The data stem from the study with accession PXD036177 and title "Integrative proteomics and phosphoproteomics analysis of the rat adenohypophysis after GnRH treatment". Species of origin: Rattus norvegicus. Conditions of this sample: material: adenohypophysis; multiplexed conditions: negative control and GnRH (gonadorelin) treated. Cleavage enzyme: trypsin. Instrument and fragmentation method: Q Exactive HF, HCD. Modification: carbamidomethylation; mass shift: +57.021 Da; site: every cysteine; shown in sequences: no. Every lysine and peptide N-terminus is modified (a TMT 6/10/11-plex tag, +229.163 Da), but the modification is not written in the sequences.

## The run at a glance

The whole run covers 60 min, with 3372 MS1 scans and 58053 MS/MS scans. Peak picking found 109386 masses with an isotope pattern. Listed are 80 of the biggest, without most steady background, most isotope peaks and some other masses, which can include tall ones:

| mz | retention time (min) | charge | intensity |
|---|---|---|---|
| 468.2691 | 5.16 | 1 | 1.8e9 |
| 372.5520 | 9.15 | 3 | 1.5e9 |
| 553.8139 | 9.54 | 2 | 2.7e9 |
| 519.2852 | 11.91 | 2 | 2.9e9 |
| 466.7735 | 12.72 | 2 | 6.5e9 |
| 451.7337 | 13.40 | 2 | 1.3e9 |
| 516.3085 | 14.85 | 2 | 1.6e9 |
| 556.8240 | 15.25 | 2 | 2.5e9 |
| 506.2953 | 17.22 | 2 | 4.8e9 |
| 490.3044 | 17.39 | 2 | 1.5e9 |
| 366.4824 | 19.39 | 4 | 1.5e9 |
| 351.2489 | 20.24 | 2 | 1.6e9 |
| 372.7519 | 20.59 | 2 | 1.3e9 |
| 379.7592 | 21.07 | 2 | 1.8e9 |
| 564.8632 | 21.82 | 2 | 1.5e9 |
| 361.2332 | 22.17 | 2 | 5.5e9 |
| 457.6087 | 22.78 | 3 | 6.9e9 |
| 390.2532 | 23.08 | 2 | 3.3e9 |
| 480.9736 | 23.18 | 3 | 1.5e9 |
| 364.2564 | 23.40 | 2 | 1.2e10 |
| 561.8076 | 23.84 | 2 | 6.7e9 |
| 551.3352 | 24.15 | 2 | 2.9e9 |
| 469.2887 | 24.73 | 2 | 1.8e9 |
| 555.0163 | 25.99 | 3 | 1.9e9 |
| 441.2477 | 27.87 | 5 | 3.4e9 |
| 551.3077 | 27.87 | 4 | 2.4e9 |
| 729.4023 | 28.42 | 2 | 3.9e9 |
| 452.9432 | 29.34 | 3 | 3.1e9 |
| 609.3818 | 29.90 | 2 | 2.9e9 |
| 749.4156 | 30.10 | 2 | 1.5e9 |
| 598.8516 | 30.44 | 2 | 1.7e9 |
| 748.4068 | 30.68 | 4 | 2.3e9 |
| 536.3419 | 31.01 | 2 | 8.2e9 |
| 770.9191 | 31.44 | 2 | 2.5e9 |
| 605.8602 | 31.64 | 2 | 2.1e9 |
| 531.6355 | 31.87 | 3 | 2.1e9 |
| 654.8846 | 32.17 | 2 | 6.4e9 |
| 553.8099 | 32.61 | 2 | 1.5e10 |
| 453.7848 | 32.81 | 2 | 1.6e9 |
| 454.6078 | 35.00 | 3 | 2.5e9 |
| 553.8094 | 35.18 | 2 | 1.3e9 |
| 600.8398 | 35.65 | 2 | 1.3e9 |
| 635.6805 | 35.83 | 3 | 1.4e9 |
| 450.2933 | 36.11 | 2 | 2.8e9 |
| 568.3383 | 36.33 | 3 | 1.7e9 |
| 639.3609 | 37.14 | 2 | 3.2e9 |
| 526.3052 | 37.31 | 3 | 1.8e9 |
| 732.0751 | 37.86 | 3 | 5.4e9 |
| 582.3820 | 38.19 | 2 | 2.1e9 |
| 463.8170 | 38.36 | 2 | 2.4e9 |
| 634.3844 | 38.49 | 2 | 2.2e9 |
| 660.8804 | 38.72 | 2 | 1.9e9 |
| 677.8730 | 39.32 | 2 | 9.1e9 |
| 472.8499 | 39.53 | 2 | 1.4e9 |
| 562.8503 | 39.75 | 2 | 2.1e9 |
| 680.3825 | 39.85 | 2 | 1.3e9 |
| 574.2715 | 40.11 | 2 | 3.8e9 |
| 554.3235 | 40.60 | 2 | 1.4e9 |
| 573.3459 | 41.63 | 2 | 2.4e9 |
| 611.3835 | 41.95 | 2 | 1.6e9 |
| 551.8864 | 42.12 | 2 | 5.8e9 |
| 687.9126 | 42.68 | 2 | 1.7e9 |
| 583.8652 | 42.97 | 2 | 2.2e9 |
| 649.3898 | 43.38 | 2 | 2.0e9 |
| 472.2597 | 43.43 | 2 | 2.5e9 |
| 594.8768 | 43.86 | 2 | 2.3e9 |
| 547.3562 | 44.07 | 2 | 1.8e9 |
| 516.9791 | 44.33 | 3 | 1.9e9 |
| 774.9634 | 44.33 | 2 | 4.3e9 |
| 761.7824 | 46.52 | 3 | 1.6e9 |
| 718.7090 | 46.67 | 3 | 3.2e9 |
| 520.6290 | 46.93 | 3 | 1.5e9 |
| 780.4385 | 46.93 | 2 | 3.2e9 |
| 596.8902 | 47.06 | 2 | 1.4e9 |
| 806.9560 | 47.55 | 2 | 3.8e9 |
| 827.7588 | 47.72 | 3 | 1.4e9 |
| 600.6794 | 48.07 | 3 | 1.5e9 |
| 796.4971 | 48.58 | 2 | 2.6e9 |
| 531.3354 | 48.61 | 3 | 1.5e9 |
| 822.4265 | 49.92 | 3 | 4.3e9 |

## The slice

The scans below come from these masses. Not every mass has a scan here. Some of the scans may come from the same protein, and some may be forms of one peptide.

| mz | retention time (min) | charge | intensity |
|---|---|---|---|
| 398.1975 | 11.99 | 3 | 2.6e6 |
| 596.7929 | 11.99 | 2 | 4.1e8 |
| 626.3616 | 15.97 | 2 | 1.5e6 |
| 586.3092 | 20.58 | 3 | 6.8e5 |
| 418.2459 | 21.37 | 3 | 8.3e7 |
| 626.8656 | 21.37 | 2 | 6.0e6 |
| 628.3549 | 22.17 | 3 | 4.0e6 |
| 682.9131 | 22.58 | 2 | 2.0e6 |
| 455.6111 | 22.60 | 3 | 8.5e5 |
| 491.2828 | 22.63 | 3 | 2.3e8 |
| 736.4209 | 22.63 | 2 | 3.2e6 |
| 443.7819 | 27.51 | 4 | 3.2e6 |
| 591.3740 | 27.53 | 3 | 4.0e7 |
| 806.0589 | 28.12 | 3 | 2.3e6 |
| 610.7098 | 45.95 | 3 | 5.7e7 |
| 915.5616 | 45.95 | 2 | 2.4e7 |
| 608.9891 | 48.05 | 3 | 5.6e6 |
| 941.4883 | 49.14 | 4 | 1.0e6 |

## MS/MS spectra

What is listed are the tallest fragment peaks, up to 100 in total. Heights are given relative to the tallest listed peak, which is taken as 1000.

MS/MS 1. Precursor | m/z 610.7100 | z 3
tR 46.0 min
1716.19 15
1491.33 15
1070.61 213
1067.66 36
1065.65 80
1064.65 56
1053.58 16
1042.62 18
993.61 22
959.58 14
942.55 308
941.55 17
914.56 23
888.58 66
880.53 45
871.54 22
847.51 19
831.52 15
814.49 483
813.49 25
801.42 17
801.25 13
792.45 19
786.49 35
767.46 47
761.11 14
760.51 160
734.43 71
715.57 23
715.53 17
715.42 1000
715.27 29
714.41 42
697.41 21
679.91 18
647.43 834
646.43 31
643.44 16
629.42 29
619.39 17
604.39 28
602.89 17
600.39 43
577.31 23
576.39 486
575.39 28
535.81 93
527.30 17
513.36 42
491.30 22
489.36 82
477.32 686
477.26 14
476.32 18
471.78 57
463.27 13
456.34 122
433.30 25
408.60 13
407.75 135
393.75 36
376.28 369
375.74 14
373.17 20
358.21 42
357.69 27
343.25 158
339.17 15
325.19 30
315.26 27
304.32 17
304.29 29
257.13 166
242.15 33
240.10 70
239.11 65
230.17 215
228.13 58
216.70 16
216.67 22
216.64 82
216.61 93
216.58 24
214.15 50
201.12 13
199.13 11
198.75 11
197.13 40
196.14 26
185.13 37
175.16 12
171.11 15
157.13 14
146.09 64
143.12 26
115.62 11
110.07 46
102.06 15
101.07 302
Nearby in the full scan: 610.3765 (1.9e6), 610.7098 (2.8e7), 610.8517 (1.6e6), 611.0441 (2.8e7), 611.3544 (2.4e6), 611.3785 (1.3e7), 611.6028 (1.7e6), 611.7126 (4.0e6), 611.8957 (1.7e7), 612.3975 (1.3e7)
Annotation:
376.28 y1 +K
477.32 y2 +T
576.39 y3 +V
647.43 y4 +A
760.51 y5 +I
888.58 y6 +Q
343.25 b1 +I
456.34 b2 +L
513.36 b3 +G
600.39 b4 +S
715.42 b5 +D
814.49 b6 +V
942.55 b7 +Q
1070.61 b8 +Q
629.42 y4-H2O
871.54 y6-NH3
697.41 b5-H2O
1053.58 b8-NH3
315.26 a1
786.49 a6
914.56 a7
1042.62 a8
143.12 internal LG-CO
157.13 internal IA-CO
171.11 internal LG
185.13 internal IA
201.12 internal VT
214.15 internal QI-CO
228.13 internal VQ
242.15 internal QI
257.13 internal QQ
373.17 internal LGSD
101.07 imm Q
230.17 whole tag
Suggested sequence: ILGSDVQQIAVTK
Conf.: 99%
From: Plasminogen (Plg, Q01177)

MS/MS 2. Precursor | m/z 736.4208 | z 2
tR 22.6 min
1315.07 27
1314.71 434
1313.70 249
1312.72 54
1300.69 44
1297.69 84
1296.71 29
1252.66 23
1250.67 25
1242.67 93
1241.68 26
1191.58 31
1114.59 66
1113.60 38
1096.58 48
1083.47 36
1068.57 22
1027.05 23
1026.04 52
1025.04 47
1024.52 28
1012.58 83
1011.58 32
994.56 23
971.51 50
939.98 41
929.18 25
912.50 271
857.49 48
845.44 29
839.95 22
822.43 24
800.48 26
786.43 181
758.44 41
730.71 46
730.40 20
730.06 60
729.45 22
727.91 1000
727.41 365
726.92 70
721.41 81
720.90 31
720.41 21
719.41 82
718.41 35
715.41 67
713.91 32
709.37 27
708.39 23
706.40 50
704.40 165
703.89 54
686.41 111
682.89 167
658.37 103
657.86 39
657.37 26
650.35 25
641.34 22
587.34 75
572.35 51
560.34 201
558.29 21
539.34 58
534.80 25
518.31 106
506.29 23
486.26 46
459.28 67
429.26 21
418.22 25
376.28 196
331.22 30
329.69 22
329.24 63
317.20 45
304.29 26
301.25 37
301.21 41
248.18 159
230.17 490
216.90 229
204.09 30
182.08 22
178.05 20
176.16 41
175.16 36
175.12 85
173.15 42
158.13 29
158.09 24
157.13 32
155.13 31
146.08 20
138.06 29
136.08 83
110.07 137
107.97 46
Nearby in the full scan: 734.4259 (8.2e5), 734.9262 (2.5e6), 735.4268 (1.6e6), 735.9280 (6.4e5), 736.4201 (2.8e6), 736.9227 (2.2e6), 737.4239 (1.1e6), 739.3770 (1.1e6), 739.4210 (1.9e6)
Annotation:
376.28 y1 +K
539.34 y2 +Y
686.41 y3 +F
912.50 y5 +PE
534.80 y6++ +R
317.20 b1 +S
560.34 b3 +SR
786.43 b5 +PE
727.41 precursor-H2O++
727.91 precursor-NH3++
136.08 imm Y
230.17 whole tag
Suggested sequence: SSRPEFYK
Conf.: 95%
From: Plasminogen (Plg, Q01177)

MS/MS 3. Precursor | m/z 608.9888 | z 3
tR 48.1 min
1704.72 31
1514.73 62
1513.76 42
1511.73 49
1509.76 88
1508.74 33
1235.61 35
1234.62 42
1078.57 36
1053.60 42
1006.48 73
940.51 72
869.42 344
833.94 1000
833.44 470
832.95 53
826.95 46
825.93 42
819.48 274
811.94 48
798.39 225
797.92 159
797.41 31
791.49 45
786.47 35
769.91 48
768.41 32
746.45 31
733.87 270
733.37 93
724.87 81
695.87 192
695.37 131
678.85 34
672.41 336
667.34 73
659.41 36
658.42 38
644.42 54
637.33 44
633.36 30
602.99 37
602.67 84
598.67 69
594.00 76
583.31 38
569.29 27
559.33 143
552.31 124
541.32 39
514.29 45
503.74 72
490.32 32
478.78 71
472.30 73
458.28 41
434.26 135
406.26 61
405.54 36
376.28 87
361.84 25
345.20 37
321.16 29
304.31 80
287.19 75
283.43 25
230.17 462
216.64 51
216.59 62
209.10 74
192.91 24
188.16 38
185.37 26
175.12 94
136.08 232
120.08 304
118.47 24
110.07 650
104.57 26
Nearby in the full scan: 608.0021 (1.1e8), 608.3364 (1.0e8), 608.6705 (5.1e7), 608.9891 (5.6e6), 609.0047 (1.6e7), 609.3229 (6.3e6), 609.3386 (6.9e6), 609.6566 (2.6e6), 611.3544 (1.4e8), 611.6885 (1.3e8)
Annotation:
175.12 y1 +R
552.31 y4 +TLY
667.34 y5 +D
798.39 y6 +M
869.42 y7 +A
1006.48 y8 +H
503.74 y8++
345.20 b1 +D
458.28 b2 +I
559.33 b3 +T
672.41 b4 +L
819.48 b5 +F
478.78 b6++ +H
514.29 b7++ +A
637.33 b9++ +MD
825.93 b12++ +TLY
321.16 y2-NH3
541.32 b3-H2O
678.85 b10-H2O++
644.42 a4
791.49 a5
602.99 precursor-H2O+++
110.07 imm H
120.08 imm F
136.08 imm Y
230.17 whole tag
Suggested sequence: DITLFHAMDTLYR
Conf.: 99%
From: a variant or close relative of Metastasis-associated protein MTA1 (Mta1, Q62599)

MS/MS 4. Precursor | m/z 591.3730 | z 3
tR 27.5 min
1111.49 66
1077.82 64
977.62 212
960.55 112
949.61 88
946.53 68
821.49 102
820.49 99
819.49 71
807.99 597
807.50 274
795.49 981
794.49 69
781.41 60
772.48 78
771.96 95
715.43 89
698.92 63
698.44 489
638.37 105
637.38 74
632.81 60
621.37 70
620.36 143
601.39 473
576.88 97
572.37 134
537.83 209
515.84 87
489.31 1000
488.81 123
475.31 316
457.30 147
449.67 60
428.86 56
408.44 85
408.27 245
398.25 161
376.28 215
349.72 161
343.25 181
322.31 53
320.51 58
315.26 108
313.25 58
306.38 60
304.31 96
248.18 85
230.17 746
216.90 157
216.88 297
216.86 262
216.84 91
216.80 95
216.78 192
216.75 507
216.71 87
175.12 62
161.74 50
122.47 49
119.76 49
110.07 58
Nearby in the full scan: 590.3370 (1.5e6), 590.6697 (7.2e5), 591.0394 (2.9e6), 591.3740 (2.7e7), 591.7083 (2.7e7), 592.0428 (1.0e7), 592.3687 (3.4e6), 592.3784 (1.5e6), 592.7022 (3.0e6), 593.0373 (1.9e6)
Annotation:
376.28 y1 +K
601.39 y3 +PQ
698.44 y4 +P
349.72 y4++
795.49 y5 +P
398.25 y5++
576.88 y6++ +K
715.43 y8++ +NY
343.25 b1 +L
457.30 b2 +N
620.36 b3 +Y
977.62 b4 +K
489.31 b4++
698.92 b8++
315.26 a1
230.17 whole tag
Suggested sequence: LNYKPPPQK
Conf.: 99%
From: Rho GDP dissociation inhibitor beta (Arhgdib, A0A8I5ZXI2)

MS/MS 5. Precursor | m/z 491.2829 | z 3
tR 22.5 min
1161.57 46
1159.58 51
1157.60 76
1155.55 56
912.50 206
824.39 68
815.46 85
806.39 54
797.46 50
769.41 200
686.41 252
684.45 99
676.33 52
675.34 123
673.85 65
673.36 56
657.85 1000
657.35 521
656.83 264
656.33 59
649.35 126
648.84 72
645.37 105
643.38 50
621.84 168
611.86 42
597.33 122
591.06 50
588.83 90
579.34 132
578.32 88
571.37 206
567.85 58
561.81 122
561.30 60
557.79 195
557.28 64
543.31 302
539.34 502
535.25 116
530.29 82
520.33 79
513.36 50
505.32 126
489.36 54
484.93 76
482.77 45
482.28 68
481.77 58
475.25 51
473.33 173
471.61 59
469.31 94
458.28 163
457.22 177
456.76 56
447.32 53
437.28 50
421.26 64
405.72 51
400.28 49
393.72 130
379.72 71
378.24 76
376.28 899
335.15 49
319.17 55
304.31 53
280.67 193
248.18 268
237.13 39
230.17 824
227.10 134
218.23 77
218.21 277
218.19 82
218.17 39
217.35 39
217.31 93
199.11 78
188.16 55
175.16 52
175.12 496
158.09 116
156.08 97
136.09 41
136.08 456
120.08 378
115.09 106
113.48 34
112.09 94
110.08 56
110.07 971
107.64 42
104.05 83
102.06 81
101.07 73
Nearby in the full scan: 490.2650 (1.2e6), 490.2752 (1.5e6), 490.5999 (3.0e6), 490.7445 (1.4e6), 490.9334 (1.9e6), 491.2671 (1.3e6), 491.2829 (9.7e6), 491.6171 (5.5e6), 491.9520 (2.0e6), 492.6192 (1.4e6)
The same neutral mass as scan 2, in a different charge state and at about the same time. Recurring here: scan 2's y1, y2, y3 and y5.
Annotation:
376.28 y1 +K
539.34 y2 +Y
686.41 y3 +F
815.46 y4 +E
912.50 y5 +P
456.76 y5++
578.32 y7++ +SR
280.67 b3++ +SSR
393.72 b5++ +PE
543.31 b3-NH3
769.41 b5-NH3
102.06 imm E
112.09 imm R-NH3
120.08 imm F
136.08 imm Y
230.17 whole tag
Suggested sequence: SSRPEFYK
Conf.: 99%
From: Plasminogen (Plg, Q01177)

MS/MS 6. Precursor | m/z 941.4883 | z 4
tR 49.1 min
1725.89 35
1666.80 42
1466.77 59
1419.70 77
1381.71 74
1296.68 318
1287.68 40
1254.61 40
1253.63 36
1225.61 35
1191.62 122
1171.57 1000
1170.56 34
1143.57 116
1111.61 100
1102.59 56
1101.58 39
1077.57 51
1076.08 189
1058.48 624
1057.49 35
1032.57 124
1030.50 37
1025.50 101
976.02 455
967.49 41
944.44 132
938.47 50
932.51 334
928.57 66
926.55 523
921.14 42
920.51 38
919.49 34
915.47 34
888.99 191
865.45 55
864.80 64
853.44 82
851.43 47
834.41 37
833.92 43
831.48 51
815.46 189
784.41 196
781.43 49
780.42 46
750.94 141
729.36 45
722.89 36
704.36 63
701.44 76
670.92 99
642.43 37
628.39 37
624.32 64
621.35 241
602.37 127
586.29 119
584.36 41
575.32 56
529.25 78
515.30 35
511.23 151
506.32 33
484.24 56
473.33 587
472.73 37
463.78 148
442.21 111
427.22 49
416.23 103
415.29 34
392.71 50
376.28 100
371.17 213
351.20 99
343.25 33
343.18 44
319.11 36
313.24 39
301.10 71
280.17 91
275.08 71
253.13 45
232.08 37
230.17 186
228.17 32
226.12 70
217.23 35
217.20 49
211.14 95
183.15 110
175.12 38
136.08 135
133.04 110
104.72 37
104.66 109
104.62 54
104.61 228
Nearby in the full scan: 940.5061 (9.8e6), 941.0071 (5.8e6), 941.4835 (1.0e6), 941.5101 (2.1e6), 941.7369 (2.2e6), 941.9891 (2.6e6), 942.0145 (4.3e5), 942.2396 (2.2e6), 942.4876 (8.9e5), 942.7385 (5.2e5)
Annotation:
376.28 y1 +K
473.33 y2 +P
602.37 y3 +E
701.44 y4 +V
926.55 y6 +PQ
463.78 y6++
670.92 y8++ +GK
750.94 y9++ +C
815.46 y10++ +E
888.99 y11++ +F
932.51 y12++ +S
976.02 y13++ +S
1032.57 y14++ +L
1076.08 y15++ +S
1111.61 y16++ +A
1191.62 y17++ +C
1296.68 y19++ +PL
864.80 y19+++
343.25 b1 +L
506.32 b2 +Y
621.35 b3 +D
784.41 b4 +Y
944.44 b5 +C
1058.48 b6 +N
1171.57 b7 +I
1381.71 b9 +PL
584.36 y3-H2O
1102.59 y16-H2O++
1287.68 y19-H2O++
1143.57 a7
183.15 internal IP-CO
211.14 internal IP
226.12 internal PQ
232.08 internal CA
275.08 internal CN
301.10 internal CAS-H2O
319.11 internal CAS
371.17 internal PLC
415.29 internal GK
442.21 internal PLCA
529.25 internal PLCAS
575.32 internal CGK
704.36 internal ECGK
133.04 imm C(cam)
136.08 imm Y
230.17 whole tag
Suggested sequence: LYDYCNIPLCASLSSFECGKPQVEPK
Conf.: 99%
From: Plasminogen (Plg, Q01177)

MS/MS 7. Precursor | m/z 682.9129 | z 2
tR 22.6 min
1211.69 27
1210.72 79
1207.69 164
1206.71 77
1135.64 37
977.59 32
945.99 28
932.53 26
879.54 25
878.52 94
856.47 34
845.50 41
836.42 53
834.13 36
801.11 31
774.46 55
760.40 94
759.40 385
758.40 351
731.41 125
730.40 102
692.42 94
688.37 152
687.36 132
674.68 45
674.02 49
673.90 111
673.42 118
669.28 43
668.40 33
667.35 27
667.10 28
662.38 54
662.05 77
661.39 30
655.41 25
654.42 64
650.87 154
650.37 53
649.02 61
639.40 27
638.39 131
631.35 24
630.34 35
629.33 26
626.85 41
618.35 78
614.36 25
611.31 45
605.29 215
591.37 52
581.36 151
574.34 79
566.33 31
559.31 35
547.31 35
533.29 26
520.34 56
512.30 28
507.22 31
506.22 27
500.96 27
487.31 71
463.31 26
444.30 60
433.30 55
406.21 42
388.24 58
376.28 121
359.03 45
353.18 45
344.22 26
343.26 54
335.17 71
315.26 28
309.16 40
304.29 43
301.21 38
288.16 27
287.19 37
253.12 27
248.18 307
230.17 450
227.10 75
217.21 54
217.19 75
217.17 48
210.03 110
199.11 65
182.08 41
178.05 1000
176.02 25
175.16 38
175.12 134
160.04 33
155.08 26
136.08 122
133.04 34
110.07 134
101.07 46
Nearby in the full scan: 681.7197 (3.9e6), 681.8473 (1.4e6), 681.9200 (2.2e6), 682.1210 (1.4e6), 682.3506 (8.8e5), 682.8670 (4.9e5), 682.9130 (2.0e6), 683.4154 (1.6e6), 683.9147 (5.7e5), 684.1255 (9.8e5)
Annotation:
376.28 y1 +K
433.30 y2 +G
520.34 y3 +S
591.37 y4 +A
692.42 y5 +T
878.52 y7 +SV
977.59 y8 +V
287.19 b1 +G
388.24 b2 +T
487.31 b3 +V
574.34 b4 +S
673.42 b5 +V
774.46 b6 +T
845.50 b7 +A
932.53 b8 +S
655.41 b5-H2O
673.90 precursor-H2O++
230.17 whole tag
Suggested sequence: GTVSVTASGK
Conf.: 90%
From: Plasminogen (Plg, Q01177)

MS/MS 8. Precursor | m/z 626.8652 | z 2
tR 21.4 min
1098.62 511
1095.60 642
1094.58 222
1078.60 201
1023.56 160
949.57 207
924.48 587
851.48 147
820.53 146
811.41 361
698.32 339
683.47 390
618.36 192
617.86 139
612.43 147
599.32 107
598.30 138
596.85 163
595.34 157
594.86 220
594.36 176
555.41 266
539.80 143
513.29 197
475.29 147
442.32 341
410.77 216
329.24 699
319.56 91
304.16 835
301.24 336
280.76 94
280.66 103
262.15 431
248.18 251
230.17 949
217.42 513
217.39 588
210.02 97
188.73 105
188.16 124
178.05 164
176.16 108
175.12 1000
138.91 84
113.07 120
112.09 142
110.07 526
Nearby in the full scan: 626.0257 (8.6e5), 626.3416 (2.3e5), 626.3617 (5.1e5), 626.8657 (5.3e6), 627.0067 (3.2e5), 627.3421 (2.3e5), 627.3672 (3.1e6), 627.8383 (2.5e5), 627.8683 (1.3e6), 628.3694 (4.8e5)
Annotation:
175.12 y1 +R
304.16 y2 +E
698.32 y6
811.41 y7 +L
924.48 y8 +I
329.24 b1 +V
442.32 b2 +I
555.41 b3 +L
612.43 b4 +G
683.47 b5 +A
820.53 b6 +H
410.77 b6++
949.57 b7 +E
475.29 b7++
1078.60 b8 +E
539.80 b8++
301.24 a1
617.86 precursor-H2O++
618.36 precursor-NH3++
110.07 imm H
112.09 imm R-NH3
230.17 whole tag
Suggested sequence: VILGAHEER
Conf.: 99%
From: Plasminogen (Plg, Q01177)

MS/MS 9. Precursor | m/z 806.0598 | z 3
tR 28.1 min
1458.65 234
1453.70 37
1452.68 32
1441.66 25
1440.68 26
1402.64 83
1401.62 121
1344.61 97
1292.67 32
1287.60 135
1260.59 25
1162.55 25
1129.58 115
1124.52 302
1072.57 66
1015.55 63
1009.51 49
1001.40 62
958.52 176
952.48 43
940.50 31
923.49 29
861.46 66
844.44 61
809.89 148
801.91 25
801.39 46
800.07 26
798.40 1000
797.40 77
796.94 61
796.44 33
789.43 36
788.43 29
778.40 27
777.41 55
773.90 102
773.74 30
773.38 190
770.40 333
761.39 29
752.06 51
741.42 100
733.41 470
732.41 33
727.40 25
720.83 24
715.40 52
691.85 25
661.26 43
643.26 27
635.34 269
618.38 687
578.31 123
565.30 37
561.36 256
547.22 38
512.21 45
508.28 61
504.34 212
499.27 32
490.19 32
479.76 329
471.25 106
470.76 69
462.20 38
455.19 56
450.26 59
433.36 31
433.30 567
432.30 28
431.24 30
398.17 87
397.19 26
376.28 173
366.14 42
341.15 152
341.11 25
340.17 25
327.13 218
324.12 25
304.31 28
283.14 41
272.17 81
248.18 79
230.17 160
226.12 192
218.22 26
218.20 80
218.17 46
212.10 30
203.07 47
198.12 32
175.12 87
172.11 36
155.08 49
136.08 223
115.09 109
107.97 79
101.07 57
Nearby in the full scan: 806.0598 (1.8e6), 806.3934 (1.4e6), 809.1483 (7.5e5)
Annotation:
376.28 y1 +K
433.30 y2 +G
504.34 y3 +A
561.36 y4 +G
618.38 y5 +G
733.41 y6 +D
861.46 y7 +Q
431.24 y7++
958.52 y8 +P
479.76 y8++
1015.55 y9 +G
508.28 y9++
1072.57 y10 +G
1129.58 y11 +G
565.30 y11++
809.89 y16++
450.26 b2 +GY
578.31 b3 +Q
635.34 b4 +G
798.40 b5 +Y
952.48 b7 +PG
1009.51 b8 +G
1124.52 b9 +D
1287.60 b10 +Y
1344.61 b11 +G
1401.62 b12 +G
1458.65 b13 +G
715.40 y6-H2O
844.44 y7-NH3
940.50 y8-H2O
470.76 y8-H2O++
471.25 y8-NH3++
499.27 y9-H2O++
770.40 a5
155.08 internal PG
198.12 internal PQ-CO
212.10 internal PGG
226.12 internal PQ
283.14 internal GPQ
327.13 internal PGGD
340.17 internal GGPQ
341.15 internal PQD
398.17 internal GPQD
455.19 internal PQDGG
490.19 internal PGGDY
512.21 internal YQGY
547.22 internal PGGDYG
101.07 imm Q
136.08 imm Y
230.17 whole tag
Suggested sequence: GYQGYPGGDYGGGPQDGGAGK
Conf.: 99%
From: AT-rich interaction domain 1A (Arid1a, D4A3E3)

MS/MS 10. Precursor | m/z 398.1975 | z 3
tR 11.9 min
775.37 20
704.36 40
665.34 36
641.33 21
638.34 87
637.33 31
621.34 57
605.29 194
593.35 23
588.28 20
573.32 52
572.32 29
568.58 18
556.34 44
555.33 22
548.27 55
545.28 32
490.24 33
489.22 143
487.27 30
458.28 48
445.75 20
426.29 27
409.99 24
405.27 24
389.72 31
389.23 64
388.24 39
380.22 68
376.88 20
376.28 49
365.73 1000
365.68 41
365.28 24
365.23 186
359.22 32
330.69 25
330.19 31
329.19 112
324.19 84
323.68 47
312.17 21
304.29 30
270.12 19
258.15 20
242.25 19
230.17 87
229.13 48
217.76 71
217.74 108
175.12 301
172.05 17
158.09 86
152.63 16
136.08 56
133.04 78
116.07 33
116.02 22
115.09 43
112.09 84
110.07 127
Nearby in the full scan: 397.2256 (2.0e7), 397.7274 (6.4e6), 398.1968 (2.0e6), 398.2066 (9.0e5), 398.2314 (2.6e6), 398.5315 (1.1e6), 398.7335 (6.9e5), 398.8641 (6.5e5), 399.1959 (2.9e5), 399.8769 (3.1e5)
Annotation:
175.12 y1 +R
329.19 y3 +PG
489.22 y4 +C
388.24 b2 +SA
548.27 b3 +C
605.29 b4 +G
704.36 b5 +V
158.09 y1-NH3
312.17 y3-NH3
112.09 imm R-NH3
133.04 imm C(cam)
230.17 whole tag
Suggested sequence: SACGVCPGR
Conf.: 99%
From: Large ribosomal subunit protein eL34 (Rpl34, A6HVR9)

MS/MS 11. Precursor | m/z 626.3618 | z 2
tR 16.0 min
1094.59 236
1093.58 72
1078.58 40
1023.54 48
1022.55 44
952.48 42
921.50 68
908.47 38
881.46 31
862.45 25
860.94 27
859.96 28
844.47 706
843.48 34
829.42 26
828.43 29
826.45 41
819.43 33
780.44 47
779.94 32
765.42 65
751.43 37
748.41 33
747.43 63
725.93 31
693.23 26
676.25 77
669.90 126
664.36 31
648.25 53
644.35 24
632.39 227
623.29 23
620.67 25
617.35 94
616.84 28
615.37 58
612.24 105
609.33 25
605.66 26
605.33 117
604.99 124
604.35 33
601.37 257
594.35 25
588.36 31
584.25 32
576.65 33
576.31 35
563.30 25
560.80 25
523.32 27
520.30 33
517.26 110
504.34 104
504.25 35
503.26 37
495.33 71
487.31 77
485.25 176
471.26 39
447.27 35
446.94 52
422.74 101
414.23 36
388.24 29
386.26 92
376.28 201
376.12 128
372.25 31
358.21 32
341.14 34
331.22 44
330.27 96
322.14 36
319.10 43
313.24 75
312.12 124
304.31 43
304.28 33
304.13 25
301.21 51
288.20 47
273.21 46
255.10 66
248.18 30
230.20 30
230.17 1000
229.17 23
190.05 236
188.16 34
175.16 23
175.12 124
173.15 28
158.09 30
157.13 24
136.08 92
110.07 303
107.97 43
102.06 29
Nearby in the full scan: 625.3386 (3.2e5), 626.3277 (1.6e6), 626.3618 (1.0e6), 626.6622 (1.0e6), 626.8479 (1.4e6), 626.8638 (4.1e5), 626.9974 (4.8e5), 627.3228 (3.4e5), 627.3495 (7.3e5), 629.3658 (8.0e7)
Annotation:
376.28 y1 +K
504.34 y2 +Q
664.36 y3 +C
765.42 y4 +T
921.50 y6 +GV
331.22 b1 +T
388.24 b2 +G
487.31 b3 +V
588.36 b4 +T
617.35 precursor-H2O++
230.17 whole tag
Suggested sequence: TGVTCQK
Conf.: 90%
From: Plasminogen (Plg, Q01177)
Further peaks fit a co-eluting peptide: AASQGYTVAR (2+), giving y1 175.12, b2 372.25, y5 609.33, y8 881.46, b7 908.47, b9 1078.58

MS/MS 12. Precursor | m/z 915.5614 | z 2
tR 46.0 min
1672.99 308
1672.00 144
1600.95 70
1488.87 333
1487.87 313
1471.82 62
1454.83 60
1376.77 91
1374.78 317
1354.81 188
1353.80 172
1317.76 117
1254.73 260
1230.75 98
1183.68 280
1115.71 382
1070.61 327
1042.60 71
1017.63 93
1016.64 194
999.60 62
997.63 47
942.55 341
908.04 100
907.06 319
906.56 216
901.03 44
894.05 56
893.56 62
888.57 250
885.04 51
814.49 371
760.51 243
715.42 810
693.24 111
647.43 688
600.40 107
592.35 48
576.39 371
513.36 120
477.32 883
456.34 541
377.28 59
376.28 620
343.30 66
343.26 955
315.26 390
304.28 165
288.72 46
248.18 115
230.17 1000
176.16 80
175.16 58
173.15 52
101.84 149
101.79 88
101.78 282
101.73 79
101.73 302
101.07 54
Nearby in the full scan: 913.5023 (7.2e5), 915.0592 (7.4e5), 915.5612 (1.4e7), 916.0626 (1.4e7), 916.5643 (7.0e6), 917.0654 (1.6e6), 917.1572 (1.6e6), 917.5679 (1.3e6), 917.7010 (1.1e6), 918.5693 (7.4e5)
The same neutral mass as scan 1, at another charge and at about the same time. Shared peaks include that scan's b7, b8, y1, y2, y3, y4, y5 and y6.
Annotation:
376.28 y1 +K
477.32 y2 +T
576.39 y3 +V
647.43 y4 +A
760.51 y5 +I
888.57 y6 +Q
1016.64 y7 +Q
1115.71 y8 +V
1317.76 y10 +SD
1374.78 y11 +G
1487.87 y12 +L
343.26 b1 +I
456.34 b2 +L
513.36 b3 +G
600.40 b4 +S
715.42 b5 +D
814.49 b6 +V
942.55 b7 +Q
1070.61 b8 +Q
1183.68 b9 +I
1254.73 b10 +A
1353.80 b11 +V
999.60 y7-NH3
315.26 a1
906.56 precursor-H2O++
907.06 precursor-NH3++
101.07 imm Q
230.17 whole tag
1354.81 b11 isotope
1488.87 y12 isotope
Suggested sequence: ILGSDVQQIAVTK
Conf.: 99%
From: Plasminogen (Plg, Q01177)

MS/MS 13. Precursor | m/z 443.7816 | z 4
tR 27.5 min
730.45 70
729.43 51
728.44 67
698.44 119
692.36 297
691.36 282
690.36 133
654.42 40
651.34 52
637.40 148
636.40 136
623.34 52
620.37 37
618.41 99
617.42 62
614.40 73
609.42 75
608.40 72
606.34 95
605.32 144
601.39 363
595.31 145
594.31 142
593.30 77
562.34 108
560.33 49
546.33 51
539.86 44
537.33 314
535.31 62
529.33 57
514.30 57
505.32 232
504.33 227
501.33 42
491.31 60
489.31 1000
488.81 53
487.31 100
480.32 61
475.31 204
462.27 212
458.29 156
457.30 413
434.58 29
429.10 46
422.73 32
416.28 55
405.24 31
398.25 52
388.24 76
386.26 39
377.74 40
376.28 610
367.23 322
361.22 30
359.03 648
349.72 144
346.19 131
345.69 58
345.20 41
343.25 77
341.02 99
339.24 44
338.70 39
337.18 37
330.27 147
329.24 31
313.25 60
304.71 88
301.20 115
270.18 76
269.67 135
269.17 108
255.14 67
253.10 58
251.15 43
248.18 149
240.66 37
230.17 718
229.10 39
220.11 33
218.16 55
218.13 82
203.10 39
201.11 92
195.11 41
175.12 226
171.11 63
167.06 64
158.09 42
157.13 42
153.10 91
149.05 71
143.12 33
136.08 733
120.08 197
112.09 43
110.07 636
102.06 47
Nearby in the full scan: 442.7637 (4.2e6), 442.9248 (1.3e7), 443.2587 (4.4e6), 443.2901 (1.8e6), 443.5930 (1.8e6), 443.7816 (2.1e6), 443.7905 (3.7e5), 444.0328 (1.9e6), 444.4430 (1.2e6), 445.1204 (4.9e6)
Same neutral mass as scan 4, in a different charge state and at about the same time. The peaks in common include that scan's b1, b2, b4++, y1, y3, y4, y4++ and y5++.
Annotation:
376.28 y1 +K
504.33 y2 +Q
601.39 y3 +P
301.20 y3++
698.44 y4 +P
349.72 y4++
398.25 y5++ +P
343.25 b1 +L
457.30 b2 +N
489.31 b4++ +YK
487.31 y2-NH3
529.33 b5-NH3++
136.08 imm Y
230.17 whole tag
Suggested sequence: LNYKPPPQK
Conf.: 99%
From: Rho GDP dissociation inhibitor beta (Arhgdib, A0A8I5ZXI2)

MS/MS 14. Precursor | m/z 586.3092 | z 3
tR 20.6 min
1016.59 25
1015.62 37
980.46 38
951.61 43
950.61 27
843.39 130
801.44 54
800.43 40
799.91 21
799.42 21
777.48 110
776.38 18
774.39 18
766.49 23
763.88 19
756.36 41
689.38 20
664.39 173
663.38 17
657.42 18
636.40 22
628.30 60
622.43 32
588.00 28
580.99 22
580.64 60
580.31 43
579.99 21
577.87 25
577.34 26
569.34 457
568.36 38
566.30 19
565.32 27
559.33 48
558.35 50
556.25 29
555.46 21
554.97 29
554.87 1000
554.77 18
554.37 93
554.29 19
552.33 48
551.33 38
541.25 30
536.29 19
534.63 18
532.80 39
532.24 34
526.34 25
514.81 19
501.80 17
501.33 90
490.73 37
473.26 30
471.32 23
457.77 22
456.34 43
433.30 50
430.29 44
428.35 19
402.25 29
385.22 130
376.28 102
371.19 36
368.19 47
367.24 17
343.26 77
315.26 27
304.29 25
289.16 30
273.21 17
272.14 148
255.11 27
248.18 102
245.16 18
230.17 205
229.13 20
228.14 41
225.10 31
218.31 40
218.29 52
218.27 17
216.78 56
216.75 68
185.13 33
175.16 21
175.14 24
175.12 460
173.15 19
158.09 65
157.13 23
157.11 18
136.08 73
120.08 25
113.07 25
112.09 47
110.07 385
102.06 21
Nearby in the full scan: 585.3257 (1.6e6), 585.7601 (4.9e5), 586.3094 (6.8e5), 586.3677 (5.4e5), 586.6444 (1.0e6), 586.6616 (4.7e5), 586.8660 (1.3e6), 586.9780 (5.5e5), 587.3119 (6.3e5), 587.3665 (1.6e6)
Annotation:
175.12 y1 +R
628.30 y5
756.36 y6 +Q
843.39 y7 +S
980.46 y8 +H
490.73 y8++
430.29 b2 +SL
501.33 b3 +A
664.39 b4 +Y
777.48 b5 +I
457.77 b6++ +H
565.32 b8++ +SQ
157.11 y1-H2O
158.09 y1-NH3
636.40 a4
580.31 precursor-H2O+++
580.64 precursor-NH3+++
110.07 imm H
112.09 imm R-NH3
136.08 imm Y
230.17 whole tag
Suggested sequence: SLAYIHSQGVCHR
Conf.: 98%
From: Glycogen synthase kinase-3 alpha (Gsk3a, P18265)

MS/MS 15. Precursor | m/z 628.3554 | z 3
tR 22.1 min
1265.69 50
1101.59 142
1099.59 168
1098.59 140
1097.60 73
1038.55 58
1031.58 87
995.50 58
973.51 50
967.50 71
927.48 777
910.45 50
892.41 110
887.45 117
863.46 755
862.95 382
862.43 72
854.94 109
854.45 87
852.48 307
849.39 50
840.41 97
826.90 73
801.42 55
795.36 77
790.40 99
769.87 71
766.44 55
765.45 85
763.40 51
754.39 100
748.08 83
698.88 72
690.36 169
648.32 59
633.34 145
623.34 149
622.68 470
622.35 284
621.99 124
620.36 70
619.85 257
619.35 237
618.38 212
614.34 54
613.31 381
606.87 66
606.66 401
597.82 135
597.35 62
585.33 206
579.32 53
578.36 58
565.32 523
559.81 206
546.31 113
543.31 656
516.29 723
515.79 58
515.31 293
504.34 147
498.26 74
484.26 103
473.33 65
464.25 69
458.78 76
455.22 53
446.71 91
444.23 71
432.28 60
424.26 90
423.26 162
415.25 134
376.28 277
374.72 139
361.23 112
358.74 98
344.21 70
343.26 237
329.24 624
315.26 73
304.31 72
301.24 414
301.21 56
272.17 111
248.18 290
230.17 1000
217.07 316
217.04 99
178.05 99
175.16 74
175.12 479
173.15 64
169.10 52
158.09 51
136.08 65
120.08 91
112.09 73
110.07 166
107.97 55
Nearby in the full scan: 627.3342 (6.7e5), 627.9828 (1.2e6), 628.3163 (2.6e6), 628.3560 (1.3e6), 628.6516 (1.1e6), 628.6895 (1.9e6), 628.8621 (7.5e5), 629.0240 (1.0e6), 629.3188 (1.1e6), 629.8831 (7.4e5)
Annotation:
376.28 y1 +K
504.34 y2 +Q
618.38 y3 +N
765.45 y4 +F
852.48 y5 +S
967.50 y6 +D
484.26 y6++
1038.55 y7 +A
358.74 b2++ +KE
423.26 b3++ +E
458.78 b4++ +A
1031.58 b5 +D
516.29 b5++
559.81 b6++ +S
1265.69 b7 +F
633.34 b7++
690.36 b8++ +N
754.39 b9++ +Q
1101.59 b6-NH3
622.35 precursor-H2O+++
622.68 precursor-NH3+++
120.08 imm F
230.17 whole tag
Suggested sequence: KEEADSFNQK
Conf.: 99%
From: Microtubule crosslinking factor 2 (Mtcl2, A0A8I5ZZ05)

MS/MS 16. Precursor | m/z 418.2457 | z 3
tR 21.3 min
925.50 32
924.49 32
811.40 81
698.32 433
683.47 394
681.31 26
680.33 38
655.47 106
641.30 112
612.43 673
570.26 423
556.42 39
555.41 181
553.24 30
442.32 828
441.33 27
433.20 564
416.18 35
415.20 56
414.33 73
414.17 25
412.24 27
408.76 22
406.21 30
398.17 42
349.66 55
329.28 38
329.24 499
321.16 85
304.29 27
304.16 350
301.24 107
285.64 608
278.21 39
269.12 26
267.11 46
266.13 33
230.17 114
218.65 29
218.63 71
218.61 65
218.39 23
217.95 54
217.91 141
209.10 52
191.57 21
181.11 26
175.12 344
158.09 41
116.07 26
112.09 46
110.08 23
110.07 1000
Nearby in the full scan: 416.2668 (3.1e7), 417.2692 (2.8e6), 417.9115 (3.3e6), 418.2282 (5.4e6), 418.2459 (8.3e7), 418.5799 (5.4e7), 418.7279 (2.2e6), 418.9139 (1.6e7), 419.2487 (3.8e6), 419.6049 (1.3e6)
The same neutral mass as scan 8, in a different charge state and at about the same time. Shared peaks include scan 8's b3, b4, b5, y1, y2, y6, y7 and y8.
Annotation:
175.12 y1 +R
304.16 y2 +E
433.20 y3 +E
570.26 y4 +H
285.64 y4++
641.30 y5 +A
321.16 y5++
698.32 y6 +G
349.66 y6++
811.40 y7 +L
406.21 y7++
924.49 y8 +I
329.24 b1 +V
442.32 b2 +I
555.41 b3 +L
612.43 b4 +G
683.47 b5 +A
158.09 y1-NH3
415.20 y3-H2O
416.18 y3-NH3
553.24 y4-NH3
301.24 a1
414.33 a2
655.47 a5
412.24 precursor-H2O+++
181.11 internal AH-CO
209.10 internal AH
266.13 internal GAH
267.11 internal HE
110.07 imm H
112.09 imm R-NH3
230.17 whole tag
925.50 y8 isotope
Suggested sequence: VILGAHEER
Conf.: 99%
From: Plasminogen (Plg, Q01177)

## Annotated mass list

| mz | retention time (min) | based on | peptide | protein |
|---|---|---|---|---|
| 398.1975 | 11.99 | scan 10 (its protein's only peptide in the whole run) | SACGVCPGR | Rpl34 (rests on one peptide) |
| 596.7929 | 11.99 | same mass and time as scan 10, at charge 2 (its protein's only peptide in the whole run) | SACGVCPGR | Rpl34 (rests on one peptide) |
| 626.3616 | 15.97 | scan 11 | TGVTCQK | Plg |
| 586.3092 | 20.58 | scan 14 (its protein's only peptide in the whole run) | SLAYIHSQGVCHR | Gsk3a (rests on one peptide) |
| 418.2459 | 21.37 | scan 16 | VILGAHEER | Plg |
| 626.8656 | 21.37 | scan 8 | VILGAHEER | Plg |
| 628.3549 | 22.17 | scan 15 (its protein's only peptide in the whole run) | KEEADSFNQK | Mtcl2 (rests on one peptide) |
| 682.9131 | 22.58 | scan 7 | GTVSVTASGK | Plg |
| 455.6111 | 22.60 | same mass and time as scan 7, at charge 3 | GTVSVTASGK | Plg |
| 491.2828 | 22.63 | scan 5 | SSRPEFYK | Plg |
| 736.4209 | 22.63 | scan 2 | SSRPEFYK | Plg |
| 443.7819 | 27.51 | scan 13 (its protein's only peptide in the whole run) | LNYKPPPQK | Arhgdib (rests on one peptide) |
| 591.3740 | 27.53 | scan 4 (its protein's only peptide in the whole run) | LNYKPPPQK | Arhgdib (rests on one peptide) |
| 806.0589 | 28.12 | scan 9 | GYQGYPGGDYGGGPQDGGAGK | Arid1a |
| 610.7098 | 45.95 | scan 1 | ILGSDVQQIAVTK | Plg |
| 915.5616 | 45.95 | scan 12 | ILGSDVQQIAVTK | Plg |
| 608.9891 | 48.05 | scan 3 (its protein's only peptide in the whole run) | DITLFHAMDTLYR | a variant or close relative of Mta1 (rests on one peptide) |
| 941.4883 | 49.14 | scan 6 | LYDYCNIPLCASLSSFECGKPQVEPK | Plg |

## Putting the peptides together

- Scans 1, 2, 5, 6, 7, 8, 11, 12 and 16: 6 peptides of Plasminogen (Plg, Q01177). These scans cover residues 120-126, 285-294, 551-576 and 629-658 of its 812 residues.